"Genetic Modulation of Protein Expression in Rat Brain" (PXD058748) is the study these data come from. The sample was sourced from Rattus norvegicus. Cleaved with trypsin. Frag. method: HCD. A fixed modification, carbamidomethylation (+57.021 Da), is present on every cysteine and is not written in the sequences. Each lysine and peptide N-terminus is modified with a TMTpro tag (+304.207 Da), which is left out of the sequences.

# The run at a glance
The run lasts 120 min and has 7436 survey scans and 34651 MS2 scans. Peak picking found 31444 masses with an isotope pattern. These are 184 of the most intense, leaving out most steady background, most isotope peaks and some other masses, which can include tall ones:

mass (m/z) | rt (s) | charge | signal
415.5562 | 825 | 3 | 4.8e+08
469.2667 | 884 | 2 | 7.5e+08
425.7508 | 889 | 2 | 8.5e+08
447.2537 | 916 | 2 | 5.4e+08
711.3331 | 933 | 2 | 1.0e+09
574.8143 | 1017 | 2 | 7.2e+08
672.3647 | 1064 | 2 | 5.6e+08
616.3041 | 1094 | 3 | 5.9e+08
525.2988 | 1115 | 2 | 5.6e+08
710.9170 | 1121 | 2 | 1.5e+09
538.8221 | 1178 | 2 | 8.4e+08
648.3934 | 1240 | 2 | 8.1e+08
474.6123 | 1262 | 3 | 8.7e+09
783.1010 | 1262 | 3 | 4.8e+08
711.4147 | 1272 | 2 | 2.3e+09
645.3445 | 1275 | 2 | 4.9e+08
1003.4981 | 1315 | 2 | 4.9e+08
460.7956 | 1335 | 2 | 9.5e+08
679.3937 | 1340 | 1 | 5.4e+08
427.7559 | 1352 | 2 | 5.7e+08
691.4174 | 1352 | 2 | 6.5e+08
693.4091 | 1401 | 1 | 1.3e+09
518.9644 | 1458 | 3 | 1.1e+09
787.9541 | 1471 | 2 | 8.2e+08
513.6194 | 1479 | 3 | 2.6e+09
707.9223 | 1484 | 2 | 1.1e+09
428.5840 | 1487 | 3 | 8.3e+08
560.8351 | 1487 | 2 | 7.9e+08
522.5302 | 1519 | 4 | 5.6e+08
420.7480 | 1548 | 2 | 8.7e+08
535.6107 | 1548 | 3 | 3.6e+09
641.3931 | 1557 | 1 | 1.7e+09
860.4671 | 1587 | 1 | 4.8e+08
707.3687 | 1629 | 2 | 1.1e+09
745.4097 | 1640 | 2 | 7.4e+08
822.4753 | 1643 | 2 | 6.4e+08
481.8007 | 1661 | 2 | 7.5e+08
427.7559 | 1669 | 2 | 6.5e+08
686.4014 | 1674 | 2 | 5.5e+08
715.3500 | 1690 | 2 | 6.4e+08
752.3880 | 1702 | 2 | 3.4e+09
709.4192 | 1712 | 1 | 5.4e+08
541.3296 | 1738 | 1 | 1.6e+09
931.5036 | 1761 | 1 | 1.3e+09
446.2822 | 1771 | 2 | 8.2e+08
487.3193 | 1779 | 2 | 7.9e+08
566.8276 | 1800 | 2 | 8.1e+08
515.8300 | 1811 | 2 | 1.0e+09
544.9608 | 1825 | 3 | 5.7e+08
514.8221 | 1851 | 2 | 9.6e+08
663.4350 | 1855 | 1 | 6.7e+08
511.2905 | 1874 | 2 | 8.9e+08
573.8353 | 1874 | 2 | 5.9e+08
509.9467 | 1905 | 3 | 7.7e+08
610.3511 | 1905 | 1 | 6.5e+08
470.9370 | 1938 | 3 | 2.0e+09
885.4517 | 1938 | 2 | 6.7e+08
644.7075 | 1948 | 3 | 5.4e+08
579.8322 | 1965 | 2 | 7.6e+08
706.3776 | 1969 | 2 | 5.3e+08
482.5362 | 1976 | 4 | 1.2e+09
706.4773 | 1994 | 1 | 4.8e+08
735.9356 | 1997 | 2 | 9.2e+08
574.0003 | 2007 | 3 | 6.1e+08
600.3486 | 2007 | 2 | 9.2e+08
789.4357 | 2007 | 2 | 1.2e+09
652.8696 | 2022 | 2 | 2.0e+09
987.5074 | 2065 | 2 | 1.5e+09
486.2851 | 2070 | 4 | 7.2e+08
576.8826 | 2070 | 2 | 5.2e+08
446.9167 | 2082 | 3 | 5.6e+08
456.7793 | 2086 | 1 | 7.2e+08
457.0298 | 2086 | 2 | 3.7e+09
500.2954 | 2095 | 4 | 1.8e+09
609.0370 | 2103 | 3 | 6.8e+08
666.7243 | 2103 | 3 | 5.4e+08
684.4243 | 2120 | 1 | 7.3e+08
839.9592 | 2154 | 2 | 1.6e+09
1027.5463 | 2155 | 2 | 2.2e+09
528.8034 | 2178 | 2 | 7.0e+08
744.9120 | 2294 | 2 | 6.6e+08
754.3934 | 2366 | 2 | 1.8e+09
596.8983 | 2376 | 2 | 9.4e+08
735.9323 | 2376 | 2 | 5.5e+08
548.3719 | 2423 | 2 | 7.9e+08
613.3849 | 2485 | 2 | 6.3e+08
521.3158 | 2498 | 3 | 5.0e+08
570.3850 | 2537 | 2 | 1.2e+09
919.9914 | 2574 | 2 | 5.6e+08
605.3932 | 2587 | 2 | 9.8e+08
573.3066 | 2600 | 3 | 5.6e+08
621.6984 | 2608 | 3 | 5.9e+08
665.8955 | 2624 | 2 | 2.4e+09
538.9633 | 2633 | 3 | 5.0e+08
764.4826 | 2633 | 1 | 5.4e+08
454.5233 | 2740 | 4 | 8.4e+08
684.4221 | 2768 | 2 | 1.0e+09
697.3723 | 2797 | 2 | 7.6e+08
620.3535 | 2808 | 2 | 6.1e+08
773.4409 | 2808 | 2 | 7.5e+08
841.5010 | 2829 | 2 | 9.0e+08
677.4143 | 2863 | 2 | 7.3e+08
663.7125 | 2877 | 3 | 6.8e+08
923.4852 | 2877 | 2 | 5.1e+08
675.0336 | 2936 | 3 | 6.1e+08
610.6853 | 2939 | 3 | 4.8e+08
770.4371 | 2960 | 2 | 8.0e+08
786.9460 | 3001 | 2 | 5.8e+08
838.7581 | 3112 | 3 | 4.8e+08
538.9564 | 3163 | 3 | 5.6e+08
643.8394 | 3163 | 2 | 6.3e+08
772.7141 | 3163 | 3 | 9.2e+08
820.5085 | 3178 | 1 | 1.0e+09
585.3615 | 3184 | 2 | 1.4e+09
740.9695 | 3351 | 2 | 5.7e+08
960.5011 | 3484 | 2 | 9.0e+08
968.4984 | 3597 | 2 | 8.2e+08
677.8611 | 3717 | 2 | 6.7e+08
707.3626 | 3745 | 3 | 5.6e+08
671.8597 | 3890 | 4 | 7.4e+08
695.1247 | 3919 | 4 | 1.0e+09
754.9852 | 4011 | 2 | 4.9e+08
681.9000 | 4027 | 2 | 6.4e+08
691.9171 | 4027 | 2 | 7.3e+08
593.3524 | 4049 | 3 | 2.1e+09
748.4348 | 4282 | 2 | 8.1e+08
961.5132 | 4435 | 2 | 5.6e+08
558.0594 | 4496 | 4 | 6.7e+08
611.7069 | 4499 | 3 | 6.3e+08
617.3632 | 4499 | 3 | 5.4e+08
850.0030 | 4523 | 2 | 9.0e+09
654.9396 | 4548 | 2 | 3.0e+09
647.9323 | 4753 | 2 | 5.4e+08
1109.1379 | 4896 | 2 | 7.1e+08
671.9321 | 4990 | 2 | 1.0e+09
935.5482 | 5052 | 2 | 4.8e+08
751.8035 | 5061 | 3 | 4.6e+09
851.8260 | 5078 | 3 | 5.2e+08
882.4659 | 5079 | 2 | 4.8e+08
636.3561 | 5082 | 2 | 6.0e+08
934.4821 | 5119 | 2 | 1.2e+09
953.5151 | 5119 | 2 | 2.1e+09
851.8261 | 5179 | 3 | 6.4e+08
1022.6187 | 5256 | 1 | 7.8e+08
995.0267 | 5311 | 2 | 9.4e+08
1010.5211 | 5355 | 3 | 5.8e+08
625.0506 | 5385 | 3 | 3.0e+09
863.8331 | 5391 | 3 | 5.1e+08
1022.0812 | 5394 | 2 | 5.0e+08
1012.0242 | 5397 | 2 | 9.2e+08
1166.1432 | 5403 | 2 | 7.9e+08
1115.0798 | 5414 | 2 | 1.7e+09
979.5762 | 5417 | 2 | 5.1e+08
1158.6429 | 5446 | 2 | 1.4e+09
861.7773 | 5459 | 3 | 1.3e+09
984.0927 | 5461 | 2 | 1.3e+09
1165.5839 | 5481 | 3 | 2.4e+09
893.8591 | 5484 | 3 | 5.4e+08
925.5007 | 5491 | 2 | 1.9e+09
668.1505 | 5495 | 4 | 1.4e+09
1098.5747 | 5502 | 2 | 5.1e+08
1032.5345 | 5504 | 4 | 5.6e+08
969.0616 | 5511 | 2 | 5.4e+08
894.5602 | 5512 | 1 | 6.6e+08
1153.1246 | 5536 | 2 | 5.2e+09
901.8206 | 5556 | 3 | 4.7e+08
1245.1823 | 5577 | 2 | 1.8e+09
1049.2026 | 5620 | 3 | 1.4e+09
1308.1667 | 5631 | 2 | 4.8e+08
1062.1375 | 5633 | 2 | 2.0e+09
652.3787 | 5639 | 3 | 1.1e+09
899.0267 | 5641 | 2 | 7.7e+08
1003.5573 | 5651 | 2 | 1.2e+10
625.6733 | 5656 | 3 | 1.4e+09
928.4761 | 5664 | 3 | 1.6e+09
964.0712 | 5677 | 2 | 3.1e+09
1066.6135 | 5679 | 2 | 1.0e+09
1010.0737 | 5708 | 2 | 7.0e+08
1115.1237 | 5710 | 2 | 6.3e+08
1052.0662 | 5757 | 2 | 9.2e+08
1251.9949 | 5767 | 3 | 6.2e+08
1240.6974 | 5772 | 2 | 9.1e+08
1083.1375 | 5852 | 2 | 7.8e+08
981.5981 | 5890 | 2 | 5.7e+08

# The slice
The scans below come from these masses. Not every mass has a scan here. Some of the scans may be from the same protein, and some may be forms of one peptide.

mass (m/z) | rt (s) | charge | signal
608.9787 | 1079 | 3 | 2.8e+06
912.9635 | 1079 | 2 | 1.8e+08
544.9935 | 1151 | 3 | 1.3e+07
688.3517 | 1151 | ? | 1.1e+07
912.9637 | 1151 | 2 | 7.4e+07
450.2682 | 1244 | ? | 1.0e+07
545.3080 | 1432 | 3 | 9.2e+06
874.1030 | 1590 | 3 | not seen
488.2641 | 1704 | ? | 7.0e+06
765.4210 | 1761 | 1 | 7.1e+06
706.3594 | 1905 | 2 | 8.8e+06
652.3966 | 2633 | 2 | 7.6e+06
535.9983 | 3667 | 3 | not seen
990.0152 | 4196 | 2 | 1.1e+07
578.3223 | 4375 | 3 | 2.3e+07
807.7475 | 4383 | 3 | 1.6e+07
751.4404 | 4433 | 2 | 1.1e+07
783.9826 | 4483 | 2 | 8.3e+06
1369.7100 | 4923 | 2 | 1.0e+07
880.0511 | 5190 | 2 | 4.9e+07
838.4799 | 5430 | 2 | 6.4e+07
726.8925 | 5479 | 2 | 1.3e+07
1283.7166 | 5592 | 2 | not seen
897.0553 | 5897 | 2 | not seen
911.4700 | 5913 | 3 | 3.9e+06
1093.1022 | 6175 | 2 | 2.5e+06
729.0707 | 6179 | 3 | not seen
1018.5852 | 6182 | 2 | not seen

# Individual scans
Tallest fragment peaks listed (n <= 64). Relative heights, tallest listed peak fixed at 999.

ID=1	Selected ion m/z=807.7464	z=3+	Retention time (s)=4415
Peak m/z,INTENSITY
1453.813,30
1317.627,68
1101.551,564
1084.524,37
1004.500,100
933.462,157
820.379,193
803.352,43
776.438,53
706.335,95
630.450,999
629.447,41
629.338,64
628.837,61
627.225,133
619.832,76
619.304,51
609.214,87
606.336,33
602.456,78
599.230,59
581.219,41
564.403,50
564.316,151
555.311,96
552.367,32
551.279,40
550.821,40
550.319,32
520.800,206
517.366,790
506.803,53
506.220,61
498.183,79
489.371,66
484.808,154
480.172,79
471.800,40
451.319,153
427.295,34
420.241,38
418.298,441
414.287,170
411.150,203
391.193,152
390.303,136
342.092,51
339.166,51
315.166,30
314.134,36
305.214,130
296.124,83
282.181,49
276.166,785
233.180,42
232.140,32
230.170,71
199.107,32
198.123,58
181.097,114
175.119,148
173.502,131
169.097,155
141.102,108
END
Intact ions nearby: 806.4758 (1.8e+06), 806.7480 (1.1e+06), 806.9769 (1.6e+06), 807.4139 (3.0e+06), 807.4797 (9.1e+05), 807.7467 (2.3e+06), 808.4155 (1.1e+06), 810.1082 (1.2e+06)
Peak assignments: 141.102 is int(PA-CO) | 169.097 is int(PA) | 175.119 is y1 | 276.166 is y2 | 282.181 is int(PAL) | 296.124 is int(SEP-H2O) | 305.214 is intact tag | 314.134 is int(SEP) | 315.166 is int(LNS) | 390.303 is a1 | 391.193 is y3 | 418.298 is b1 | 489.371 is a2 | 506.220 is y4 | 517.366 is b2 | 551.279 is y10^2 | 602.456 is a3 | 619.304 is y5 | 630.450 is b3 | 706.335 is y6 | 803.352 is y7-NH3 | 820.379 is y7 | 933.462 is y8 | 1004.500 is y9 | 1084.524 is y10-NH3 | 1101.551 is y10 | 1317.627 is y12
Likeliest peptide: LVLPM(ox)DDSEPALNSLDDTR 90%

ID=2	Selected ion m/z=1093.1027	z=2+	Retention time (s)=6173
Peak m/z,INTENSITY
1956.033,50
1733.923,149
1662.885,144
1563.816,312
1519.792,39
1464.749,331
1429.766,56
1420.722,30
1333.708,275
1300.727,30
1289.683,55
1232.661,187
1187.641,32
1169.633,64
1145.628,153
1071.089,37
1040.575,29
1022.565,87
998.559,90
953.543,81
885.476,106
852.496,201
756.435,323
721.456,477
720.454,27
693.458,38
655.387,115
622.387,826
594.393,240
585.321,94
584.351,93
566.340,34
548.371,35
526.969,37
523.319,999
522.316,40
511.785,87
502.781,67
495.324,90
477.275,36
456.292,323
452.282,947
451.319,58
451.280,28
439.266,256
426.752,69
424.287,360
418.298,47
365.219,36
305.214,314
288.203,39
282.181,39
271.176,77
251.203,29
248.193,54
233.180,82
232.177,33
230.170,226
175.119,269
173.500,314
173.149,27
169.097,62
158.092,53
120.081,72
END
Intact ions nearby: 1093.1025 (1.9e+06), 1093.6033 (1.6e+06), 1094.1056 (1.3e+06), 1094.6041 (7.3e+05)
Peak assignments: 120.081 is imm(F) | 158.092 is y1-NH3 | 169.097 is int(PA) | 175.119 is y1 | 271.176 is y2-NH3 | 282.181 is int(PAL) | 288.203 is y2 | 305.214 is intact tag | 424.287 is a1 | 439.266 is y4-NH3 | 452.282 is b1 | 456.292 is y4 | 495.324 is a2 | 523.319 is b2 | 584.351 is y5 | 594.393 is a3 | 622.387 is b3 | 655.387 is y6 | 693.458 is a4 | 721.456 is b4 | 756.435 is y7 | 852.496 is b5 | 885.476 is y8 | 953.543 is b6 | 998.559 is y9 | 1022.565 is b7-H2O | 1040.575 is b7 | 1145.628 is y10 | 1169.633 is b8-H2O | 1187.641 is b8 | 1232.661 is y11 | 1300.727 is b9 | 1333.708 is y12 | 1429.766 is b10 | 1464.749 is y13 | 1563.816 is y14 | 1662.885 is y15 | 1733.923 is y16
Likeliest peptide: FAVVMTSFLETAQPALR 99%

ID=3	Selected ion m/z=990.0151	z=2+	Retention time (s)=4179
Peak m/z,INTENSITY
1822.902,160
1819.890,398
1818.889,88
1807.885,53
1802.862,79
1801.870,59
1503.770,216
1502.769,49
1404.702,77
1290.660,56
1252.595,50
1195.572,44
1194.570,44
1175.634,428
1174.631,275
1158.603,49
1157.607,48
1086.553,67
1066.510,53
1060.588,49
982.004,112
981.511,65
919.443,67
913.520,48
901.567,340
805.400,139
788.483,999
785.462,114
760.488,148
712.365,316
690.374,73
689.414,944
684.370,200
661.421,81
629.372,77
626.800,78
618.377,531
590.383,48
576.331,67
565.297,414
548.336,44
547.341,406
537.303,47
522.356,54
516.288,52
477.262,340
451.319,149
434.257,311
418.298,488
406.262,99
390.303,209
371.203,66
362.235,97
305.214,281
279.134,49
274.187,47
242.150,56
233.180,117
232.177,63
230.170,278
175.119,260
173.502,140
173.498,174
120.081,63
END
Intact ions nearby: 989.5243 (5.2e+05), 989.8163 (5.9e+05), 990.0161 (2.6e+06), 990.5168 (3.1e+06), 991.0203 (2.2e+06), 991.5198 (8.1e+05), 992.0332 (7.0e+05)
Peak assignments: 120.081 is imm(F) | 175.119 is y1 | 274.187 is y2 | 305.214 is intact tag | 362.235 is b1 | 371.203 is y3-NH3 | 477.262 is b2 | 516.288 is y4 | 548.336 is a3 | 576.331 is b3 | 629.372 is y5 | 690.374 is b4 | 785.462 is y7 | 805.400 is b5 | 913.520 is y8 | 919.443 is b6 | 981.511 is parent-NH3^2 | 1060.588 is y9 | 1066.510 is b7 | 1157.607 is y10-NH3 | 1158.603 is y10-NH3+i | 1174.631 is y10 | 1194.570 is b8 | 1195.572 is b8+i | 1502.769 is y13
Likeliest peptide: GDVNDNFQGVLQNVR 99%

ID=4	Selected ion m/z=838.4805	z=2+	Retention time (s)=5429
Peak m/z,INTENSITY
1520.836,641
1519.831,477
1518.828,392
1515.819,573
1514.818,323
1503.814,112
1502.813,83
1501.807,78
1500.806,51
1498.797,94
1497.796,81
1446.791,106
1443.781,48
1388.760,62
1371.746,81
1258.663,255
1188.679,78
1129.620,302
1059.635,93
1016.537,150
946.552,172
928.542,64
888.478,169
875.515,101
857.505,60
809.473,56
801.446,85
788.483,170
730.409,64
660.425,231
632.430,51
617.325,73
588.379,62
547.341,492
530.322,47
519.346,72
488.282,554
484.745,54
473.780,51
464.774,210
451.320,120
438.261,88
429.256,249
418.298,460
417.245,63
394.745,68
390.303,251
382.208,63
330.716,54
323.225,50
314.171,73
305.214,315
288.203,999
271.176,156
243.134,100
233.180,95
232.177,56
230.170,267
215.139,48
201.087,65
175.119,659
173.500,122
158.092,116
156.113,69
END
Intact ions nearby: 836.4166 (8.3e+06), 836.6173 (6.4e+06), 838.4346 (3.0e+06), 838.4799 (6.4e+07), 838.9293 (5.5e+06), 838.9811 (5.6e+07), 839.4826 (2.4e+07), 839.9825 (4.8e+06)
Peak assignments: 158.092 is y1-NH3 | 175.119 is y1 | 201.087 is int(EA) | 215.139 is int(EL-CO) | 243.134 is int(EL) | 271.176 is y2-NH3 | 288.203 is y2 | 305.214 is intact tag | 314.171 is int(ALE) | 390.303 is a1 | 417.245 is y3 | 418.298 is b1 | 488.282 is y4 | 519.346 is a2 | 547.341 is b2 | 617.325 is y5 | 632.430 is a3 | 660.425 is b3 | 730.409 is y6 | 788.483 is b4 | 801.446 is y7 | 857.505 is b5-H2O | 875.515 is b5 | 888.478 is y8 | 928.542 is b6-H2O | 946.552 is b6 | 1016.537 is y9 | 1059.635 is b7 | 1129.620 is y10 | 1188.679 is b8 | 1258.663 is y11 | 1388.760 is b10
Likeliest peptide: LELQSALEAEIR 99%

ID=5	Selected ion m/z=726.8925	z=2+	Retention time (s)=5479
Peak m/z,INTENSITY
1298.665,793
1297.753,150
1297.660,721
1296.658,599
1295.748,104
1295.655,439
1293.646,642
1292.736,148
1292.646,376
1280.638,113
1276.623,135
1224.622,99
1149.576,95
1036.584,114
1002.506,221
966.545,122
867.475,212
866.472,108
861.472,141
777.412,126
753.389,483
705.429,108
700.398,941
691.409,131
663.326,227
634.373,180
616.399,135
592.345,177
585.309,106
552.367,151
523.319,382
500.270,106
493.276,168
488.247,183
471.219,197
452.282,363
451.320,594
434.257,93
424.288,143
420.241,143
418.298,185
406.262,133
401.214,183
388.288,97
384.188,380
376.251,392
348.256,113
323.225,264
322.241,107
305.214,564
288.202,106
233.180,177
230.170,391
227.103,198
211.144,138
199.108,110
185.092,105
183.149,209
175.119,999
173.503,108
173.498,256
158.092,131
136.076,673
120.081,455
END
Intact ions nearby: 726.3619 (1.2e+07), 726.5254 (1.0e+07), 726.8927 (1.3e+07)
Peak assignments: 120.081 is imm(F) | 158.092 is y1-NH3 | 175.119 is y1 | 305.214 is intact tag | 384.188 is y3-NH3 | 401.214 is y3 | 424.288 is a1 | 452.282 is b1 | 471.219 is y4-NH3 | 488.247 is y4 | 700.398 is y6 | 753.389 is b3 | 866.472 is b4
Likeliest peptide: FWDLVSPER 99%

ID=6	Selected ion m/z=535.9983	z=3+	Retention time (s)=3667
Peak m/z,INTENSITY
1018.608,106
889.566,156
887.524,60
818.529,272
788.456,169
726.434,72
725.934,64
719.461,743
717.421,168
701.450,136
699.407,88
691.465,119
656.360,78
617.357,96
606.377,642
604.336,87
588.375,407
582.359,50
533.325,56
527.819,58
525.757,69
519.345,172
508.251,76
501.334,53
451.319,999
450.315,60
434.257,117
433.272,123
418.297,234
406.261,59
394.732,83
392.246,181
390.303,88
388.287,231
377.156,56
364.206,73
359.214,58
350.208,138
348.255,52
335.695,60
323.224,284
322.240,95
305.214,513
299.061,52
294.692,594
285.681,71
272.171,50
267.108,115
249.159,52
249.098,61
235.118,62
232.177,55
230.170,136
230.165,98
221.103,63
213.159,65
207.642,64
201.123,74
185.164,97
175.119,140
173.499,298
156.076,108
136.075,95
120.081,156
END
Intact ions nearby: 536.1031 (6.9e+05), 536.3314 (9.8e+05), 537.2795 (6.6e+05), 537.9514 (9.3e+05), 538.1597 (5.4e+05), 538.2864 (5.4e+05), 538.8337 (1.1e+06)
Peak assignments: 185.164 is int(LV-CO) | 201.123 is int(SL) | 213.159 is int(LV) | 249.098 is int(EH-H2O) | 267.108 is int(EH) | 294.692 is y2^2 | 305.214 is intact tag | 350.208 is y3-H2O^2 | 359.214 is y3^2 | 390.303 is a1 | 394.732 is y4^2 | 418.297 is b1 | 451.319 is y1 | 501.334 is b2-H2O | 519.345 is b2 | 588.375 is y2 | 606.377 is b3 | 691.465 is a4 | 699.407 is y3-H2O | 701.450 is b4-H2O | 717.421 is y3 | 719.461 is b4 | 788.456 is y4 | 818.529 is b5 | 887.524 is y5 | 889.566 is b6 | 1018.608 is b7
Likeliest peptide: LTSLVAEHK 99%

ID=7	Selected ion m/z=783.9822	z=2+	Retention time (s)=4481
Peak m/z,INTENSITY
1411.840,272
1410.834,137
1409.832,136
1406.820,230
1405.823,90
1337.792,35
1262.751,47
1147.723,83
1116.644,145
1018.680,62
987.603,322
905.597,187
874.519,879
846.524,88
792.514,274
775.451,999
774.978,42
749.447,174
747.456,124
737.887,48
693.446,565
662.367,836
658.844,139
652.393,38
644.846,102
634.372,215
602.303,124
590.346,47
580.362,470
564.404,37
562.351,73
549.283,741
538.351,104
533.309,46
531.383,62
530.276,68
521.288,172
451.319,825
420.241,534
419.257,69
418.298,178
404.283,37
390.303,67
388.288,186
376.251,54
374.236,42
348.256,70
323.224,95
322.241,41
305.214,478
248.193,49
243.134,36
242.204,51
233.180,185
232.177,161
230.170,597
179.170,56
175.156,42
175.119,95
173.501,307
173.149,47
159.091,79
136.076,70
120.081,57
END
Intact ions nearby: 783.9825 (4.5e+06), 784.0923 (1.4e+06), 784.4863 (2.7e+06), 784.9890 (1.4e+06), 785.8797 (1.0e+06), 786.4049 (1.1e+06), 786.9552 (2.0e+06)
Peak assignments: 243.134 is int(EI) | 305.214 is intact tag | 420.241 is b1 | 451.319 is y1 | 521.288 is a2 | 549.283 is b2 | 562.351 is y2-H2O | 580.362 is y2 | 634.372 is a3 | 662.367 is b3 | 693.446 is y3 | 747.456 is a4 | 774.978 is parent-H2O^2 | 775.451 is b4 | 792.514 is y4 | 846.524 is a5 | 874.519 is b5 | 905.597 is y5 | 987.603 is b6 | 1018.680 is y6 | 1116.644 is b7 | 1147.723 is y7
Likeliest peptide: DEILVIEK 99%

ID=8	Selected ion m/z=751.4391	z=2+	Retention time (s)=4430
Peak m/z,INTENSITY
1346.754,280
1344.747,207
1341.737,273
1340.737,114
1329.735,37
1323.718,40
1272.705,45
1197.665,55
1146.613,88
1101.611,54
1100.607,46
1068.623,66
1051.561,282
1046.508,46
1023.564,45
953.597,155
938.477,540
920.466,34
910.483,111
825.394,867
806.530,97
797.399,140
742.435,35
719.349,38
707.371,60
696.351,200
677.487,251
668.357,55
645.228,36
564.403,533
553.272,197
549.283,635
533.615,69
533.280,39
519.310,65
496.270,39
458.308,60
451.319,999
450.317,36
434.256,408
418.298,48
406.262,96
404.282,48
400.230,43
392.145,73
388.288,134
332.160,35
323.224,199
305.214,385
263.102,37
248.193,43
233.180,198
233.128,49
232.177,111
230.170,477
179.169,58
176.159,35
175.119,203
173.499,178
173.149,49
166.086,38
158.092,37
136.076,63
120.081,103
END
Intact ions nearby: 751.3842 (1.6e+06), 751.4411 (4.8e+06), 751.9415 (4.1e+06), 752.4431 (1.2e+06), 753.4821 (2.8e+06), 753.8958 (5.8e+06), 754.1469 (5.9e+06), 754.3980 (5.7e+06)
Peak assignments: 120.081 is imm(F) | 263.102 is int(DF) | 305.214 is intact tag | 392.145 is int(DFE) | 406.262 is a1 | 434.256 is b1 | 451.319 is y1 | 549.283 is b2 | 564.403 is y2 | 668.357 is a3 | 677.487 is y3 | 696.351 is b3 | 742.435 is parent-H2O^2 | 797.399 is a4 | 806.530 is y4 | 825.394 is b4 | 910.483 is a5 | 920.466 is b5-H2O | 938.477 is b5 | 953.597 is y5 | 1023.564 is a6 | 1051.561 is b6 | 1068.623 is y6
Likeliest peptide: EDFEIIK 60%; EDFEILK 40%
The sequence fits with Ile and with Leu.

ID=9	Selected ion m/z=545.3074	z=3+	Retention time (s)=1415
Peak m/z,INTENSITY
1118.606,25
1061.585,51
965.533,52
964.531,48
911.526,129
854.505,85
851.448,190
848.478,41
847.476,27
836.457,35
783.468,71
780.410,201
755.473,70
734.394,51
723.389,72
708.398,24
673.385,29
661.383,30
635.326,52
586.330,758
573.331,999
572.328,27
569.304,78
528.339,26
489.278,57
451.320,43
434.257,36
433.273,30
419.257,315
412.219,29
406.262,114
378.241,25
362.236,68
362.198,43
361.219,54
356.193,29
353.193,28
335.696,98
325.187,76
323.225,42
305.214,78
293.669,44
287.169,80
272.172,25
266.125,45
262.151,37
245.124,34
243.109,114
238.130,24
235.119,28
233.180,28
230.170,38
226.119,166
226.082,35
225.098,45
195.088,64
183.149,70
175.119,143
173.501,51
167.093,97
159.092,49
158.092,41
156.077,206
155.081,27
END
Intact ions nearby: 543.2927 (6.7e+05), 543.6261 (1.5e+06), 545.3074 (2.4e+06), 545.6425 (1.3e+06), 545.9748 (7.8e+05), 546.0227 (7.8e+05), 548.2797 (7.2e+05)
Peak assignments: 155.081 is int(GP) | 158.092 is y1-NH3 | 167.093 is int(GH-CO) | 175.119 is y1 | 195.088 is int(GH) | 226.119 is int(PQ) | 235.119 is int(HP) | 245.124 is y2-NH3 | 262.151 is y2 | 266.125 is int(AGH) | 293.669 is y5^2 | 305.214 is intact tag | 325.187 is int(PQV) | 353.193 is y6-H2O^2 | 361.219 is y3 | 362.198 is y6^2 | 362.236 is b1 | 412.219 is int(PQVS) | 419.257 is b2 | 489.278 is y4 | 569.304 is y5-NH3 | 573.331 is b4 | 586.330 is y5 | 723.389 is y6 | 755.473 is a6 | 780.410 is y7 | 783.468 is b6 | 851.448 is y8 | 854.505 is b7 | 911.526 is b8 | 964.531 is y9 | 965.533 is y9+i | 1061.585 is y10 | 1118.606 is y11
Likeliest peptide: GGPGPLAGHPQVSR 99%

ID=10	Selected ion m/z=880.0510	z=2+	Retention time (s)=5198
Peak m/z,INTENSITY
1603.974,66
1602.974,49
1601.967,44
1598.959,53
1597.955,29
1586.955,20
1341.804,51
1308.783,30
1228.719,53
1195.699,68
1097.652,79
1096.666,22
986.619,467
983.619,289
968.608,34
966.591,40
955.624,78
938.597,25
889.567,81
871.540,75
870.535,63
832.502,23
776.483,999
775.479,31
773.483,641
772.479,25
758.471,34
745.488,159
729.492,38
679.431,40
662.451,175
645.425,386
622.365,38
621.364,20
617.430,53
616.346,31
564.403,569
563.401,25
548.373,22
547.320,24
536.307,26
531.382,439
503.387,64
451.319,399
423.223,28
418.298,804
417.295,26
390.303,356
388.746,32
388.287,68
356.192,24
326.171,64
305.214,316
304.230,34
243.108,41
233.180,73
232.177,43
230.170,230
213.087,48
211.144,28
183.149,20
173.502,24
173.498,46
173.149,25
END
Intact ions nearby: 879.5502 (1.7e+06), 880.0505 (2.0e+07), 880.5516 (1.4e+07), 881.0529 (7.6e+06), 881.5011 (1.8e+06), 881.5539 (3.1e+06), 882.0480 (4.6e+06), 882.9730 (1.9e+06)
Peak assignments: 183.149 is int(PL-CO) | 211.144 is int(PL) | 213.087 is int(PD) | 243.108 is int(NQ) | 305.214 is intact tag | 326.171 is int(LPD) | 356.192 is int(INQ) | 390.303 is a1 | 418.298 is b1 | 423.223 is int(PLPD) | 451.319 is y1 | 503.387 is a2 | 531.382 is b2 | 536.307 is int(PLPDL) | 564.403 is y2 | 617.430 is a3 | 645.425 is b3 | 679.431 is y3 | 745.488 is a4 | 758.471 is y4-H2O | 773.483 is b4 | 776.483 is y4 | 870.535 is b5 | 871.540 is parent-NH3^2 | 889.567 is y5 | 955.624 is a6 | 966.591 is b6-NH3 | 968.608 is y6-H2O | 983.619 is b6 | 986.619 is y6 | 1096.666 is y7-H2O | 1097.652 is y7-NH3 | 1195.699 is b8 | 1228.719 is y8 | 1308.783 is b9 | 1341.804 is y9
Likeliest peptide: LINQPLPDLK 99%

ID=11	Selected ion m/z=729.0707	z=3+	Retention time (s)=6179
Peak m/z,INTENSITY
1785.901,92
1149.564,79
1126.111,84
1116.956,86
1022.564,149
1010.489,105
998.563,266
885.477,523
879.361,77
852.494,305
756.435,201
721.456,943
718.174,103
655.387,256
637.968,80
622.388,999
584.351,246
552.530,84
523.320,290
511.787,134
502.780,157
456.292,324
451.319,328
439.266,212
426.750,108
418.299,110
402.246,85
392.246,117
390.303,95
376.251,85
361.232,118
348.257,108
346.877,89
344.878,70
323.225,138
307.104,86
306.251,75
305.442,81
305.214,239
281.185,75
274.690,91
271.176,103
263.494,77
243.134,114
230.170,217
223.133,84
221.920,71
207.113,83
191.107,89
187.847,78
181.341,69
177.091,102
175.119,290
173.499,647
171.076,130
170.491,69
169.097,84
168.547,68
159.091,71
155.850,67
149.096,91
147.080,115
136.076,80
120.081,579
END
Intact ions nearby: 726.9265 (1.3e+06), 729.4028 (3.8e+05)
Same neutral mass as scan 2, at another charge and at about the same time. Shared peaks include that scan's b5, y1, y4, y5, y6, y7, y8 and y9.
Peak assignments: 120.081 is imm(F) | 169.097 is int(PA) | 175.119 is y1 | 243.134 is int(LE) | 271.176 is y2-NH3 | 305.214 is intact tag | 439.266 is y4-NH3 | 456.292 is y4 | 523.320 is b2 | 584.351 is y5 | 622.388 is b3 | 655.387 is y6 | 721.456 is b4 | 756.435 is y7 | 852.494 is b5 | 885.477 is y8 | 998.563 is y9 | 1022.564 is b7-H2O
Likeliest peptide: FAVVMTSFLETAQPALR 99%

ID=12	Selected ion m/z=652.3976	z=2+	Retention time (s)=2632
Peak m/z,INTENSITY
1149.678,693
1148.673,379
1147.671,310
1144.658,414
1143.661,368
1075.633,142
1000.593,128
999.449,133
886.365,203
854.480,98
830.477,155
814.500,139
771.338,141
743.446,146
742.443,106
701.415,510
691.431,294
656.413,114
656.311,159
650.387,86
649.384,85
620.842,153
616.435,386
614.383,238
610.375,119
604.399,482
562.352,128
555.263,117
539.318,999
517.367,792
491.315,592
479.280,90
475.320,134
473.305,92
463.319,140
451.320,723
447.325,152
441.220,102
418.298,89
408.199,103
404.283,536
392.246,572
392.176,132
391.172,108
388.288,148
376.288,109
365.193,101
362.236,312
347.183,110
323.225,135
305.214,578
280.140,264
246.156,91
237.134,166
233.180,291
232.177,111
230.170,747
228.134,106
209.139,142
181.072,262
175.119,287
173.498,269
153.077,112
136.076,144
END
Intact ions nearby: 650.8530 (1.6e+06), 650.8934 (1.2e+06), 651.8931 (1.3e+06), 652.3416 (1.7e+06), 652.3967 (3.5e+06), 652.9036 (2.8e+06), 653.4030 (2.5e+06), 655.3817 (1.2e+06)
Peak assignments: 305.214 is intact tag | 362.236 is b1 | 447.325 is a2 | 451.320 is y1 | 475.320 is b2 | 562.352 is b3 | 649.384 is b4 | 742.443 is y4
Likeliest peptide: GLSSGFK 90%

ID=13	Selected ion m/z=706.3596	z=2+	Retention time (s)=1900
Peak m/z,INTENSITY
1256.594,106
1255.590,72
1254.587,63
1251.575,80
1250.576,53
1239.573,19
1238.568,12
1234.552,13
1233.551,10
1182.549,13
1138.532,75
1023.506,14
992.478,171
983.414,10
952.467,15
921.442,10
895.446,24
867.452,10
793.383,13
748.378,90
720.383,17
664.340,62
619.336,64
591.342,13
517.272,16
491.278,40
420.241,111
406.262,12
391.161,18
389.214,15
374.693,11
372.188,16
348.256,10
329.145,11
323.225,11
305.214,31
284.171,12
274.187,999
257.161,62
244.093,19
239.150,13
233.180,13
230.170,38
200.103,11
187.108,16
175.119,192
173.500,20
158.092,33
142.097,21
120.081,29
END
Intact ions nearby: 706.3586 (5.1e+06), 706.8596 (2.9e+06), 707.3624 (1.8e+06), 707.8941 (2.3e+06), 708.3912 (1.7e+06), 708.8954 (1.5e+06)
Peak assignments: 120.081 is imm(F) | 158.092 is y1-NH3 | 175.119 is y1 | 200.103 is int(AQ) | 244.093 is int(GAD) | 257.161 is y2-NH3 | 274.187 is y2 | 305.214 is intact tag | 329.145 is int(AQE) | 372.188 is y3-NH3 | 389.214 is y3 | 391.161 is int(FGAD) | 420.241 is b1 | 491.278 is b2 | 517.272 is y5 | 591.342 is a3 | 619.336 is b3 | 664.340 is y6 | 720.383 is a4 | 748.378 is b4 | 793.383 is y7 | 867.452 is a5 | 895.446 is b5 | 921.442 is y8 | 952.467 is b6 | 992.478 is y9 | 1023.506 is b7 | 1138.532 is b8
Likeliest peptide: DAQEFGADVR 99%

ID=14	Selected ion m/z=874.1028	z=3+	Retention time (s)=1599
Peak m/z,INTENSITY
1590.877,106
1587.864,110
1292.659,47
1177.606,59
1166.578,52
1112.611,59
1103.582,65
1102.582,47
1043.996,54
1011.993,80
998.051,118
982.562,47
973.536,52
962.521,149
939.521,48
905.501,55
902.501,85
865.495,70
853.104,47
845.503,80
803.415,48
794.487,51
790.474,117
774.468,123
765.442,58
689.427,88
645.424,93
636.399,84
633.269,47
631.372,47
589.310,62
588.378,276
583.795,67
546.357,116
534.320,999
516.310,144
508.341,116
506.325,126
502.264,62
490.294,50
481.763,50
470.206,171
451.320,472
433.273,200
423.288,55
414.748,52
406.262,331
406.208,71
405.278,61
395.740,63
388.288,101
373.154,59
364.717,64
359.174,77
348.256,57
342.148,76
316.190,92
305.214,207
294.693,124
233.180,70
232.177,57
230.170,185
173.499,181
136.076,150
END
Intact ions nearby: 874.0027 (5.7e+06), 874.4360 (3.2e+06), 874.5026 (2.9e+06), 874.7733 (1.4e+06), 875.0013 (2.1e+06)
Peak assignments: 136.076 is imm(Y) | 294.693 is y2^2 | 305.214 is intact tag | 342.148 is int(PPM(ox)) | 373.154 is int(PM(ox)Q) | 395.740 is y4^2 | 406.262 is b1 | 451.320 is y1 | 470.206 is int(QPPM(ox)) | 481.763 is y6^2 | 506.325 is a2 | 516.310 is b2-H2O | 534.320 is b2 | 588.378 is y2 | 589.310 is y8^2 | 631.372 is b3 | 633.269 is int(PPM(ox)QY) | 689.427 is y3 | 790.474 is y4 | 905.501 is y5 | 939.521 is b6-CH4SO | 962.521 is y6 | 1011.993 is y15-CH4SO^2 | 1043.996 is y15^2 | 1166.578 is b7 | 1177.606 is y8
Likeliest peptide: TQPPM(ox)QYYNSQGDTTHK 99%
Further peaks fit a co-eluting peptide: QLVEAHEQGK, 2+, precursor 874.00. Ions: 508.341 is y2 | 546.357 is b2 | 636.399 is y3 | 645.424 is b3 | 765.442 is y4 | 774.468 is b4 | 845.503 is b5 | 902.501 is y5 | 973.536 is y6 | 982.562 is b6 | 1102.582 is y7

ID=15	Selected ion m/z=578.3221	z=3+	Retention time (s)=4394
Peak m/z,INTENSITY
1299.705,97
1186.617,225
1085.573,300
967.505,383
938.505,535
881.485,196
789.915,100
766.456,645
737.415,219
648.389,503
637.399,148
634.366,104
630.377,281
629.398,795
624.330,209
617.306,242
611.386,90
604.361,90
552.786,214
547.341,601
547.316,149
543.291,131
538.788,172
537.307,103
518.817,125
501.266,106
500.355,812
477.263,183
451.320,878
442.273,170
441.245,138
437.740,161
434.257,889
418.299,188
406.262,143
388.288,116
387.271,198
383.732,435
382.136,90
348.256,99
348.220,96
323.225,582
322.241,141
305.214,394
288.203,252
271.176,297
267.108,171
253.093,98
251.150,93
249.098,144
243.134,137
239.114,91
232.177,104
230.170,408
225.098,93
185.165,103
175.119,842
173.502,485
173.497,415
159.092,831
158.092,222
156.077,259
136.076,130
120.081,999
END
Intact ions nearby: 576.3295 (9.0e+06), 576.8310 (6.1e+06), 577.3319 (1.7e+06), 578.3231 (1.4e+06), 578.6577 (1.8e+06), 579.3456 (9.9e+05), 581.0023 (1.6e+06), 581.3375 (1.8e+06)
Peak assignments: 120.081 is imm(F) | 158.092 is y1-NH3 | 175.119 is y1 | 225.098 is int(DH-CO) | 239.114 is int(HE-CO) | 243.134 is int(EL) | 249.098 is int(HE-H2O) | 253.093 is int(DH) | 267.108 is int(HE) | 271.176 is y2-NH3 | 288.203 is y2 | 305.214 is intact tag | 382.136 is int(DHE) | 383.732 is y6^2 | 387.271 is y3 | 406.262 is a1 | 434.257 is b1 | 441.245 is y7^2 | 500.355 is y4 | 543.291 is y9^2 | 547.341 is b2 | 552.786 is b7^2 | 611.386 is y5-H2O | 617.306 is b8^2 | 629.398 is y5 | 630.377 is b3-H2O | 648.389 is b3 | 766.456 is y6 | 881.485 is y7 | 938.505 is y8 | 967.505 is b6 | 1085.573 is y9 | 1186.617 is y10 | 1299.705 is y11
Likeliest peptide: ELTFGDHELVIR 99%

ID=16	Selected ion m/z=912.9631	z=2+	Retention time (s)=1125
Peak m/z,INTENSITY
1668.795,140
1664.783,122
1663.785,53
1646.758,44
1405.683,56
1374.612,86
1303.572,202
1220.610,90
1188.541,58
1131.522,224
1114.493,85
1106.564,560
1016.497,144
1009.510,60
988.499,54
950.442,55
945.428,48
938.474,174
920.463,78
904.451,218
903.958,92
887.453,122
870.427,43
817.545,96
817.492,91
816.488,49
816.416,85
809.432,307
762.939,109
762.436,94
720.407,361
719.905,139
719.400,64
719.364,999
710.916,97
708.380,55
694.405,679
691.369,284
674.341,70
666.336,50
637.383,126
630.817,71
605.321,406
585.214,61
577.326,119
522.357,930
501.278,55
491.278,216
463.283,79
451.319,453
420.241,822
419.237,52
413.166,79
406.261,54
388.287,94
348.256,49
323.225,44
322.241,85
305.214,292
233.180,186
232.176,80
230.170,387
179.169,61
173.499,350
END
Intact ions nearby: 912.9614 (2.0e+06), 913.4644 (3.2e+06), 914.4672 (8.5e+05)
Peak assignments: 305.214 is intact tag | 413.166 is int(PAED) | 420.241 is b1 | 451.319 is y1 | 463.283 is a2 | 491.278 is b2 | 522.357 is y2 | 577.326 is a3 | 585.214 is int(PAEDGD) | 605.321 is b3 | 637.383 is y3 | 691.369 is a4 | 694.405 is y4 | 719.364 is b4 | 809.432 is y5 | 816.416 is b5 | 870.427 is b6-NH3 | 887.453 is b6 | 903.958 is parent-H2O^2 | 904.451 is parent-NH3^2 | 920.463 is y6-H2O | 938.474 is y6 | 988.499 is a7 | 1009.510 is y7 | 1016.497 is b7 | 1106.564 is y8 | 1114.493 is b8-NH3 | 1131.522 is b8 | 1188.541 is b9 | 1220.610 is y9 | 1303.572 is b10 | 1374.612 is b11 | 1405.683 is y11
Likeliest peptide: DANNPAEDGDAK 99%

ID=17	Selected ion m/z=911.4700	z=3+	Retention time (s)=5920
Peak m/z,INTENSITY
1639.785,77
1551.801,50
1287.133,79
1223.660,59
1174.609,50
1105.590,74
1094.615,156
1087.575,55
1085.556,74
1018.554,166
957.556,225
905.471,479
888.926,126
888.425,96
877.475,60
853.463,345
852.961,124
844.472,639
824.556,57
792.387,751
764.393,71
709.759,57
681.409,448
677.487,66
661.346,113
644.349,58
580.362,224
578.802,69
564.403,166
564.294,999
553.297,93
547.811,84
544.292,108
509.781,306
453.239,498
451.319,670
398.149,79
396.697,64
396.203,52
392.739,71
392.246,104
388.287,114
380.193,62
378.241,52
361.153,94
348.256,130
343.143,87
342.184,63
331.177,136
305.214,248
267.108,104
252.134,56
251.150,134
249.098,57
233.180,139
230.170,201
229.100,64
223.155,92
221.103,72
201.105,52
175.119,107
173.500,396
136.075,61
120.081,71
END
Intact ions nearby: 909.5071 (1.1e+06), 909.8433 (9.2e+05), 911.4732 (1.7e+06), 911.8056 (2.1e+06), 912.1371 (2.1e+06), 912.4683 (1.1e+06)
Peak assignments: 136.075 is imm(Y) | 201.105 is int(PM-CO) | 223.155 is int(HL-CO) | 229.100 is int(PM) | 249.098 is int(EH-H2O) | 251.150 is int(HL) | 267.108 is int(EH) | 305.214 is intact tag | 342.184 is int(PMI) | 343.143 is int(LSC-H2O) | 361.153 is int(LSC) | 380.193 is int(EHL) | 392.246 is b1 | 398.149 is int(MEH) | 451.319 is y1 | 547.811 is y6^2 | 564.294 is b3 | 580.362 is y2 | 661.346 is b4 | 681.409 is y3 | 764.393 is a5 | 792.387 is b5 | 844.472 is y4 | 877.475 is a6 | 888.425 is b13^2 | 888.926 is b13^2+i | 905.471 is b6 | 957.556 is y5 | 1018.554 is b7 | 1087.575 is b8-H2O | 1094.615 is y6 | 1105.590 is b8 | 1223.660 is y7
Likeliest peptide: SGDPMILSCLMEHLYTEK 99%

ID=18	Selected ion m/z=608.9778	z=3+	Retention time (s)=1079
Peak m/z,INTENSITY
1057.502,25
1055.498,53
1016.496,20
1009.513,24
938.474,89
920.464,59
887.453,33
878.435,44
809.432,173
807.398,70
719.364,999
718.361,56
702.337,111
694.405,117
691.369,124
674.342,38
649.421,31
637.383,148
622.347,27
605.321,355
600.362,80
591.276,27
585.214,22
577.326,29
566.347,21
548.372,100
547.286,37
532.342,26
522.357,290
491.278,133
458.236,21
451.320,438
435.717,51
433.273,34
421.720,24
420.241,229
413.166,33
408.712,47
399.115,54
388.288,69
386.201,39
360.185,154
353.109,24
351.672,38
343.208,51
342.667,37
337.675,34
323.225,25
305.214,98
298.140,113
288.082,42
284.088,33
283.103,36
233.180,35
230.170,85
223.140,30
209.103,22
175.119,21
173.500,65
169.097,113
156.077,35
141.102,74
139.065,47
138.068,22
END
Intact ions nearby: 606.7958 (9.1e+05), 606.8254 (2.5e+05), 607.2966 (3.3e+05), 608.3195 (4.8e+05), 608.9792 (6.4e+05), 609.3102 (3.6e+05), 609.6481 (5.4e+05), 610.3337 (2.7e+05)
The same neutral mass as scan 16, at another charge. Recurring here: scan 16's b7, y1, y2, y3, y4, y5, y6 and y7.
Peak assignments: 141.102 is int(PA-CO) | 169.097 is int(PA) | 288.082 is int(DGD) | 298.140 is int(PAE) | 305.214 is intact tag | 413.166 is int(PAED) | 420.241 is b1 | 451.320 is y1 | 491.278 is b2 | 522.357 is y2 | 577.326 is a3 | 585.214 is int(PAEDGD) | 605.321 is b3 | 637.383 is y3 | 691.369 is a4 | 694.405 is y4 | 702.337 is b4-NH3 | 719.364 is b4 | 809.432 is y5 | 887.453 is b6 | 920.464 is y6-H2O | 938.474 is y6 | 1009.513 is y7 | 1016.496 is b7
Likeliest peptide: DANNPAEDGDAK 99%

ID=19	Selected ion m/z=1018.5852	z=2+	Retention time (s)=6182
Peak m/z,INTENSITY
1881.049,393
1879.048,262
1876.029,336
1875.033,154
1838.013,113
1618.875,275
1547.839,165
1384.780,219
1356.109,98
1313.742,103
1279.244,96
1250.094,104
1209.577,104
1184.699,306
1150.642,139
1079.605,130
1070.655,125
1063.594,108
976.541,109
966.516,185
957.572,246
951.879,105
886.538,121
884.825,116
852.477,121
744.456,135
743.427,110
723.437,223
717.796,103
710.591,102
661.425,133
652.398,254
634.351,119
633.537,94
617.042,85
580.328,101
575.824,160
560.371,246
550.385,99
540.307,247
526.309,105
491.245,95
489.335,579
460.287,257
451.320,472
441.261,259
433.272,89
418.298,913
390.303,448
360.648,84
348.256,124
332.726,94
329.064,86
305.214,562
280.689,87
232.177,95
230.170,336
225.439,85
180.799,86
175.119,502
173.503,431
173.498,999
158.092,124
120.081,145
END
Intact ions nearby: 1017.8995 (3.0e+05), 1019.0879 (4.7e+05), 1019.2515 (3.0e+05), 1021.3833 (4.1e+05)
Peak assignments: 158.092 is y1-NH3 | 175.119 is y1 | 305.214 is intact tag | 390.303 is a1 | 418.298 is b1 | 460.287 is y4 | 489.335 is b2 | 652.398 is b3 | 723.437 is b4 | 852.477 is b5 | 886.538 is y8 | 957.572 is y9 | 966.516 is b6 | 1070.655 is y10 | 1079.605 is b7 | 1150.642 is b8 | 1184.699 is y11 | 1313.742 is y12 | 1384.780 is y13 | 1547.839 is y14 | 1618.875 is y15
Likeliest peptide: LAYAENIALLAETALR 99%

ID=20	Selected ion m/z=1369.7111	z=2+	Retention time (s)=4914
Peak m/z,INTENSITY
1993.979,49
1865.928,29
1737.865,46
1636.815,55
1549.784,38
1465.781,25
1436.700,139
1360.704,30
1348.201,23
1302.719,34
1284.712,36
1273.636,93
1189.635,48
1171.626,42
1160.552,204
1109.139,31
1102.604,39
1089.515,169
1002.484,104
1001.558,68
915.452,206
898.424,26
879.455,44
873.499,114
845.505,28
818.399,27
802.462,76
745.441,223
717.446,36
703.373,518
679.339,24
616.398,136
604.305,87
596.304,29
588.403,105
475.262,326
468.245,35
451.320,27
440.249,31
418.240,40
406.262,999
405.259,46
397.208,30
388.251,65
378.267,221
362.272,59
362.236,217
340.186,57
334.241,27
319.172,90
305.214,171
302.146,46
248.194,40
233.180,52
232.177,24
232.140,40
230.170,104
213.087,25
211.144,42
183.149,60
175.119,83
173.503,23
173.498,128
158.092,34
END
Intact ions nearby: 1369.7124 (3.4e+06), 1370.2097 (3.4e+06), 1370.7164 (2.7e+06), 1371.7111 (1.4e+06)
Peak assignments: 158.092 is y1-NH3 | 175.119 is y1 | 183.149 is int(PL-CO) | 211.144 is int(PL) | 213.087 is int(PD) | 232.140 is y2 | 302.146 is y3-NH3 | 305.214 is intact tag | 319.172 is y3 | 340.186 is int(PLE) | 378.267 is a1 | 397.208 is int(PLEG) | 406.262 is b1 | 418.240 is y4 | 468.245 is int(PLEGA) | 475.262 is y5 | 588.403 is a3 | 596.304 is int(PLEGAQ) | 604.305 is y6 | 616.398 is b3 | 703.373 is y7 | 717.446 is a4 | 745.441 is b4 | 802.462 is b5 | 818.399 is y8 | 845.505 is a6 | 873.499 is b6 | 898.424 is y9-NH3 | 915.452 is y9 | 1001.558 is b7 | 1002.484 is y10 | 1089.515 is y11 | 1102.604 is b8 | 1160.552 is y12 | 1171.626 is b9-H2O | 1189.635 is b9 | 1273.636 is y13 | 1284.712 is b10-H2O | 1302.719 is b10 | 1360.704 is parent-H2O^2 | 1436.700 is y14 | 1465.781 is b11 | 1549.784 is y15 | 1636.815 is y16 | 1737.865 is y17 | 1865.928 is y18 | 1993.979 is y20
Likeliest peptide: TPLEGAQTSIYLASSPDVEGVSGR 99%

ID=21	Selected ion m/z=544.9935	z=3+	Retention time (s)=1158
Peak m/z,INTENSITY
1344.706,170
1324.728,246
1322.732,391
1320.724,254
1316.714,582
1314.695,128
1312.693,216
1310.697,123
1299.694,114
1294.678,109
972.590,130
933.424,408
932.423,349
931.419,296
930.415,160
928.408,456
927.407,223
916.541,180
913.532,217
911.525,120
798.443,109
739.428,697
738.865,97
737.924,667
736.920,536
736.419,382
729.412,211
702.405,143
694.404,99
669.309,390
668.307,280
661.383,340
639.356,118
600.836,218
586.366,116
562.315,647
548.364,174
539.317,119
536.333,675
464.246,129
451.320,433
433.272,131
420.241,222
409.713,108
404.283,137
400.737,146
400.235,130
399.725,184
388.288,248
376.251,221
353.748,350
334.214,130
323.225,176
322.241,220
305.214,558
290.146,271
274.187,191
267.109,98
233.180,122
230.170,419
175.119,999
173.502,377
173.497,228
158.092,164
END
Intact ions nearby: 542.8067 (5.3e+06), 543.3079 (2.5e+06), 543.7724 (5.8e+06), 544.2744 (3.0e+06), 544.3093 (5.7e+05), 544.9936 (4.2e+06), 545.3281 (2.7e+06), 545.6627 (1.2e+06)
Peak assignments: 305.214 is intact tag | 353.748 is y3^2 | 376.251 is b1 | 399.725 is b5^2 | 451.320 is y1 | 464.246 is b6^2 | 536.333 is y6^2 | 539.317 is parent-NH3^3 | 562.315 is b3 | 661.383 is b4 | 798.443 is b5 | 972.590 is y5
Likeliest peptide: AADVHEVRK 99%

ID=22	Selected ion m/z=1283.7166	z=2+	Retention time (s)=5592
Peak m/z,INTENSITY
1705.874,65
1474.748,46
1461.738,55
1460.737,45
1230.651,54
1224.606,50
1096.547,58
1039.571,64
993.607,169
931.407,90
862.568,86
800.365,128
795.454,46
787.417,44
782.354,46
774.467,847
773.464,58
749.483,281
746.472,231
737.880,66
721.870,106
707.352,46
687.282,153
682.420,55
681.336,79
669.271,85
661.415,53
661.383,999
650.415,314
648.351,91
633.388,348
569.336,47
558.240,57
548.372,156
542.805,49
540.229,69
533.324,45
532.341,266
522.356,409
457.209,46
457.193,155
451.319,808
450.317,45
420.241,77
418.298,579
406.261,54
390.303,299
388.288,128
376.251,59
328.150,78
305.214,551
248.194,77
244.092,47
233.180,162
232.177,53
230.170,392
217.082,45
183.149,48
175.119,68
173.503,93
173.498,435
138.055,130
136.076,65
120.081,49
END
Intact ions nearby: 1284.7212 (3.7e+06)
Peak assignments: 244.092 is int(NE) | 305.214 is intact tag | 328.150 is int(PTE) | 390.303 is a1 | 418.298 is b1 | 451.319 is y1 | 457.193 is int(PTEE) | 522.356 is y2 | 532.341 is b2 | 558.240 is int(PTEET) | 633.388 is a3 | 650.415 is y3 | 661.383 is b3 | 687.282 is int(PTEETE) | 746.472 is a4 | 749.483 is y4 | 774.467 is b4 | 862.568 is y5 | 993.607 is y6 | 1230.651 is b8 | 1460.737 is b10 | 1461.738 is b10+i
Likeliest peptide: INELPTEETEIMIVQAK 99%

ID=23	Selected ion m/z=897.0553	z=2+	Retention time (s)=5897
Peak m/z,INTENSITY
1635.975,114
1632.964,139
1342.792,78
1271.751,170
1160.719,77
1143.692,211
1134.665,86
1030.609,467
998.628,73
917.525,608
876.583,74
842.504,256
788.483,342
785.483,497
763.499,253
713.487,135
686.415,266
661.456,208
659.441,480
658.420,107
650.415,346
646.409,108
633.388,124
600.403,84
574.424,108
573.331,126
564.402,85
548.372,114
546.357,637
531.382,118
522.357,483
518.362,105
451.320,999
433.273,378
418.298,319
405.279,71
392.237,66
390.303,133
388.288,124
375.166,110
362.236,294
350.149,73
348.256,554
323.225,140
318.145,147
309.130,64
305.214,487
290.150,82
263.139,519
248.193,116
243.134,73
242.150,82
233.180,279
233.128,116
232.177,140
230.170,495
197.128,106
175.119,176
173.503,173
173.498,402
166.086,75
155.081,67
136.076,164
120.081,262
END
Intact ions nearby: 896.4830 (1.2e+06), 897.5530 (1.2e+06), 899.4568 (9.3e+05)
Peak assignments: 242.150 is int(LQ) | 243.134 is int(IE) | 305.214 is intact tag | 362.236 is b1 | 405.279 is a2 | 433.273 is b2 | 451.320 is y1 | 518.362 is a3 | 522.357 is y2 | 546.357 is b3 | 633.388 is y3-NH3 | 650.415 is y3 | 659.441 is b4 | 763.499 is y4 | 788.483 is b5 | 876.583 is y5 | 917.525 is b6 | 1030.609 is b7 | 1134.665 is y7 | 1143.692 is b8 | 1271.751 is b9 | 1342.792 is b10
Likeliest peptide: GALIEELLQAK 99%

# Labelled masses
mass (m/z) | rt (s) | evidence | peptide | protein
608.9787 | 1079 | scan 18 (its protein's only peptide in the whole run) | DANNPAEDGDAK | Hmgn2 (rests on one peptide)
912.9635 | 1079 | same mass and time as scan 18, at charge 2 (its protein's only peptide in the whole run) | DANNPAEDGDAK | Hmgn2 (rests on one peptide)
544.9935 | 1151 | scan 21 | AADVHEVRK | Pkm
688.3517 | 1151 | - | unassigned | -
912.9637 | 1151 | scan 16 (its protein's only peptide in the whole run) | DANNPAEDGDAK | Hmgn2 (rests on one peptide)
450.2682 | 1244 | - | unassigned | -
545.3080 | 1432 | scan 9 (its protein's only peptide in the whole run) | GGPGPLAGHPQVSR | Sec31a (rests on one peptide)
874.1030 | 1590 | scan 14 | TQPPM(ox)QYYNSQGDTTHK | Pkp4
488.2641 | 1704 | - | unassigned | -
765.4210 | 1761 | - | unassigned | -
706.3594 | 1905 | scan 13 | DAQEFGADVR | Brd4
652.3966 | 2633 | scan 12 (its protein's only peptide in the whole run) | GLSSGFK | Irf2bpl (rests on one peptide)
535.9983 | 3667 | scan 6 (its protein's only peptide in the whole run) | LTSLVAEHK | Svil (rests on one peptide)
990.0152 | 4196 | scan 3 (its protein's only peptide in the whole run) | GDVNDNFQGVLQNVR | Thbs1 (rests on one peptide)
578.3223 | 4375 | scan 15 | ELTFGDHELVIR | Slc9a6
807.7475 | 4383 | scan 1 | LVLPM(ox)DDSEPALNSLDDTR | Slc9a6
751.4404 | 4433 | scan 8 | EDFEIIK (I or L uncertain) | Cdc42bpb (or a close relative)
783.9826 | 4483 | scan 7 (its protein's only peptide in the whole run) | DEILVIEK | Snx25 (rests on one peptide)
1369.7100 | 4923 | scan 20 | TPLEGAQTSIYLASSPDVEGVSGR | Rdh14
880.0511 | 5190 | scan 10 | LINQPLPDLK | Map2
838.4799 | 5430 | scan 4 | LELQSALEAEIR | Cdc42bpb
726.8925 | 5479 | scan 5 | FWDLVSPER | Pik3r4
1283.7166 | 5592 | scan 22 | INELPTEETEIMIVQAK | Brd4
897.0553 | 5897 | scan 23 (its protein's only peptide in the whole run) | GALIEELLQAK | Cgnl1 (rests on one peptide)
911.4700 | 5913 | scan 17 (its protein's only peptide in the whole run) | SGDPMILSCLMEHLYTEK | Glg1 (rests on one peptide)
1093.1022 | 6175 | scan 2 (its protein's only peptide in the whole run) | FAVVMTSFLETAQPALR | Grid2ip (rests on one peptide)
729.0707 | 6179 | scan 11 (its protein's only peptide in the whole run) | FAVVMTSFLETAQPALR | Grid2ip (rests on one peptide)
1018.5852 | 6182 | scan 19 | LAYAENIALLAETALR | Pik3r4

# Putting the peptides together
- Scans 1 and 15: 2 peptides of Sodium/hydrogen exchanger 6 (Slc9a6, D3ZJ86). These scans cover residues 684-695 and 699-717 of its 721 residues.
- Scans 4 and 8: 2 peptides of Serine/threonine-protein kinase MRCK beta (Cdc42bpb, Q7TT49). These scans cover residues 74-80 and 877-888 of its 1713 residues. 1 of the peptides could also come from a close relative.
- Scans 5 and 19: 2 peptides of Phosphoinositide 3-kinase regulatory subunit 4 (Pik3r4, P0C0R5). These scans cover residues 480-495 and 1267-1275 of its 1358 residues.
- Scans 13 and 22: 2 peptides of Bromodomain containing 4 (Brd4, D3ZGX8). These scans cover residues 410-426 and 664-673 of its 1619 residues.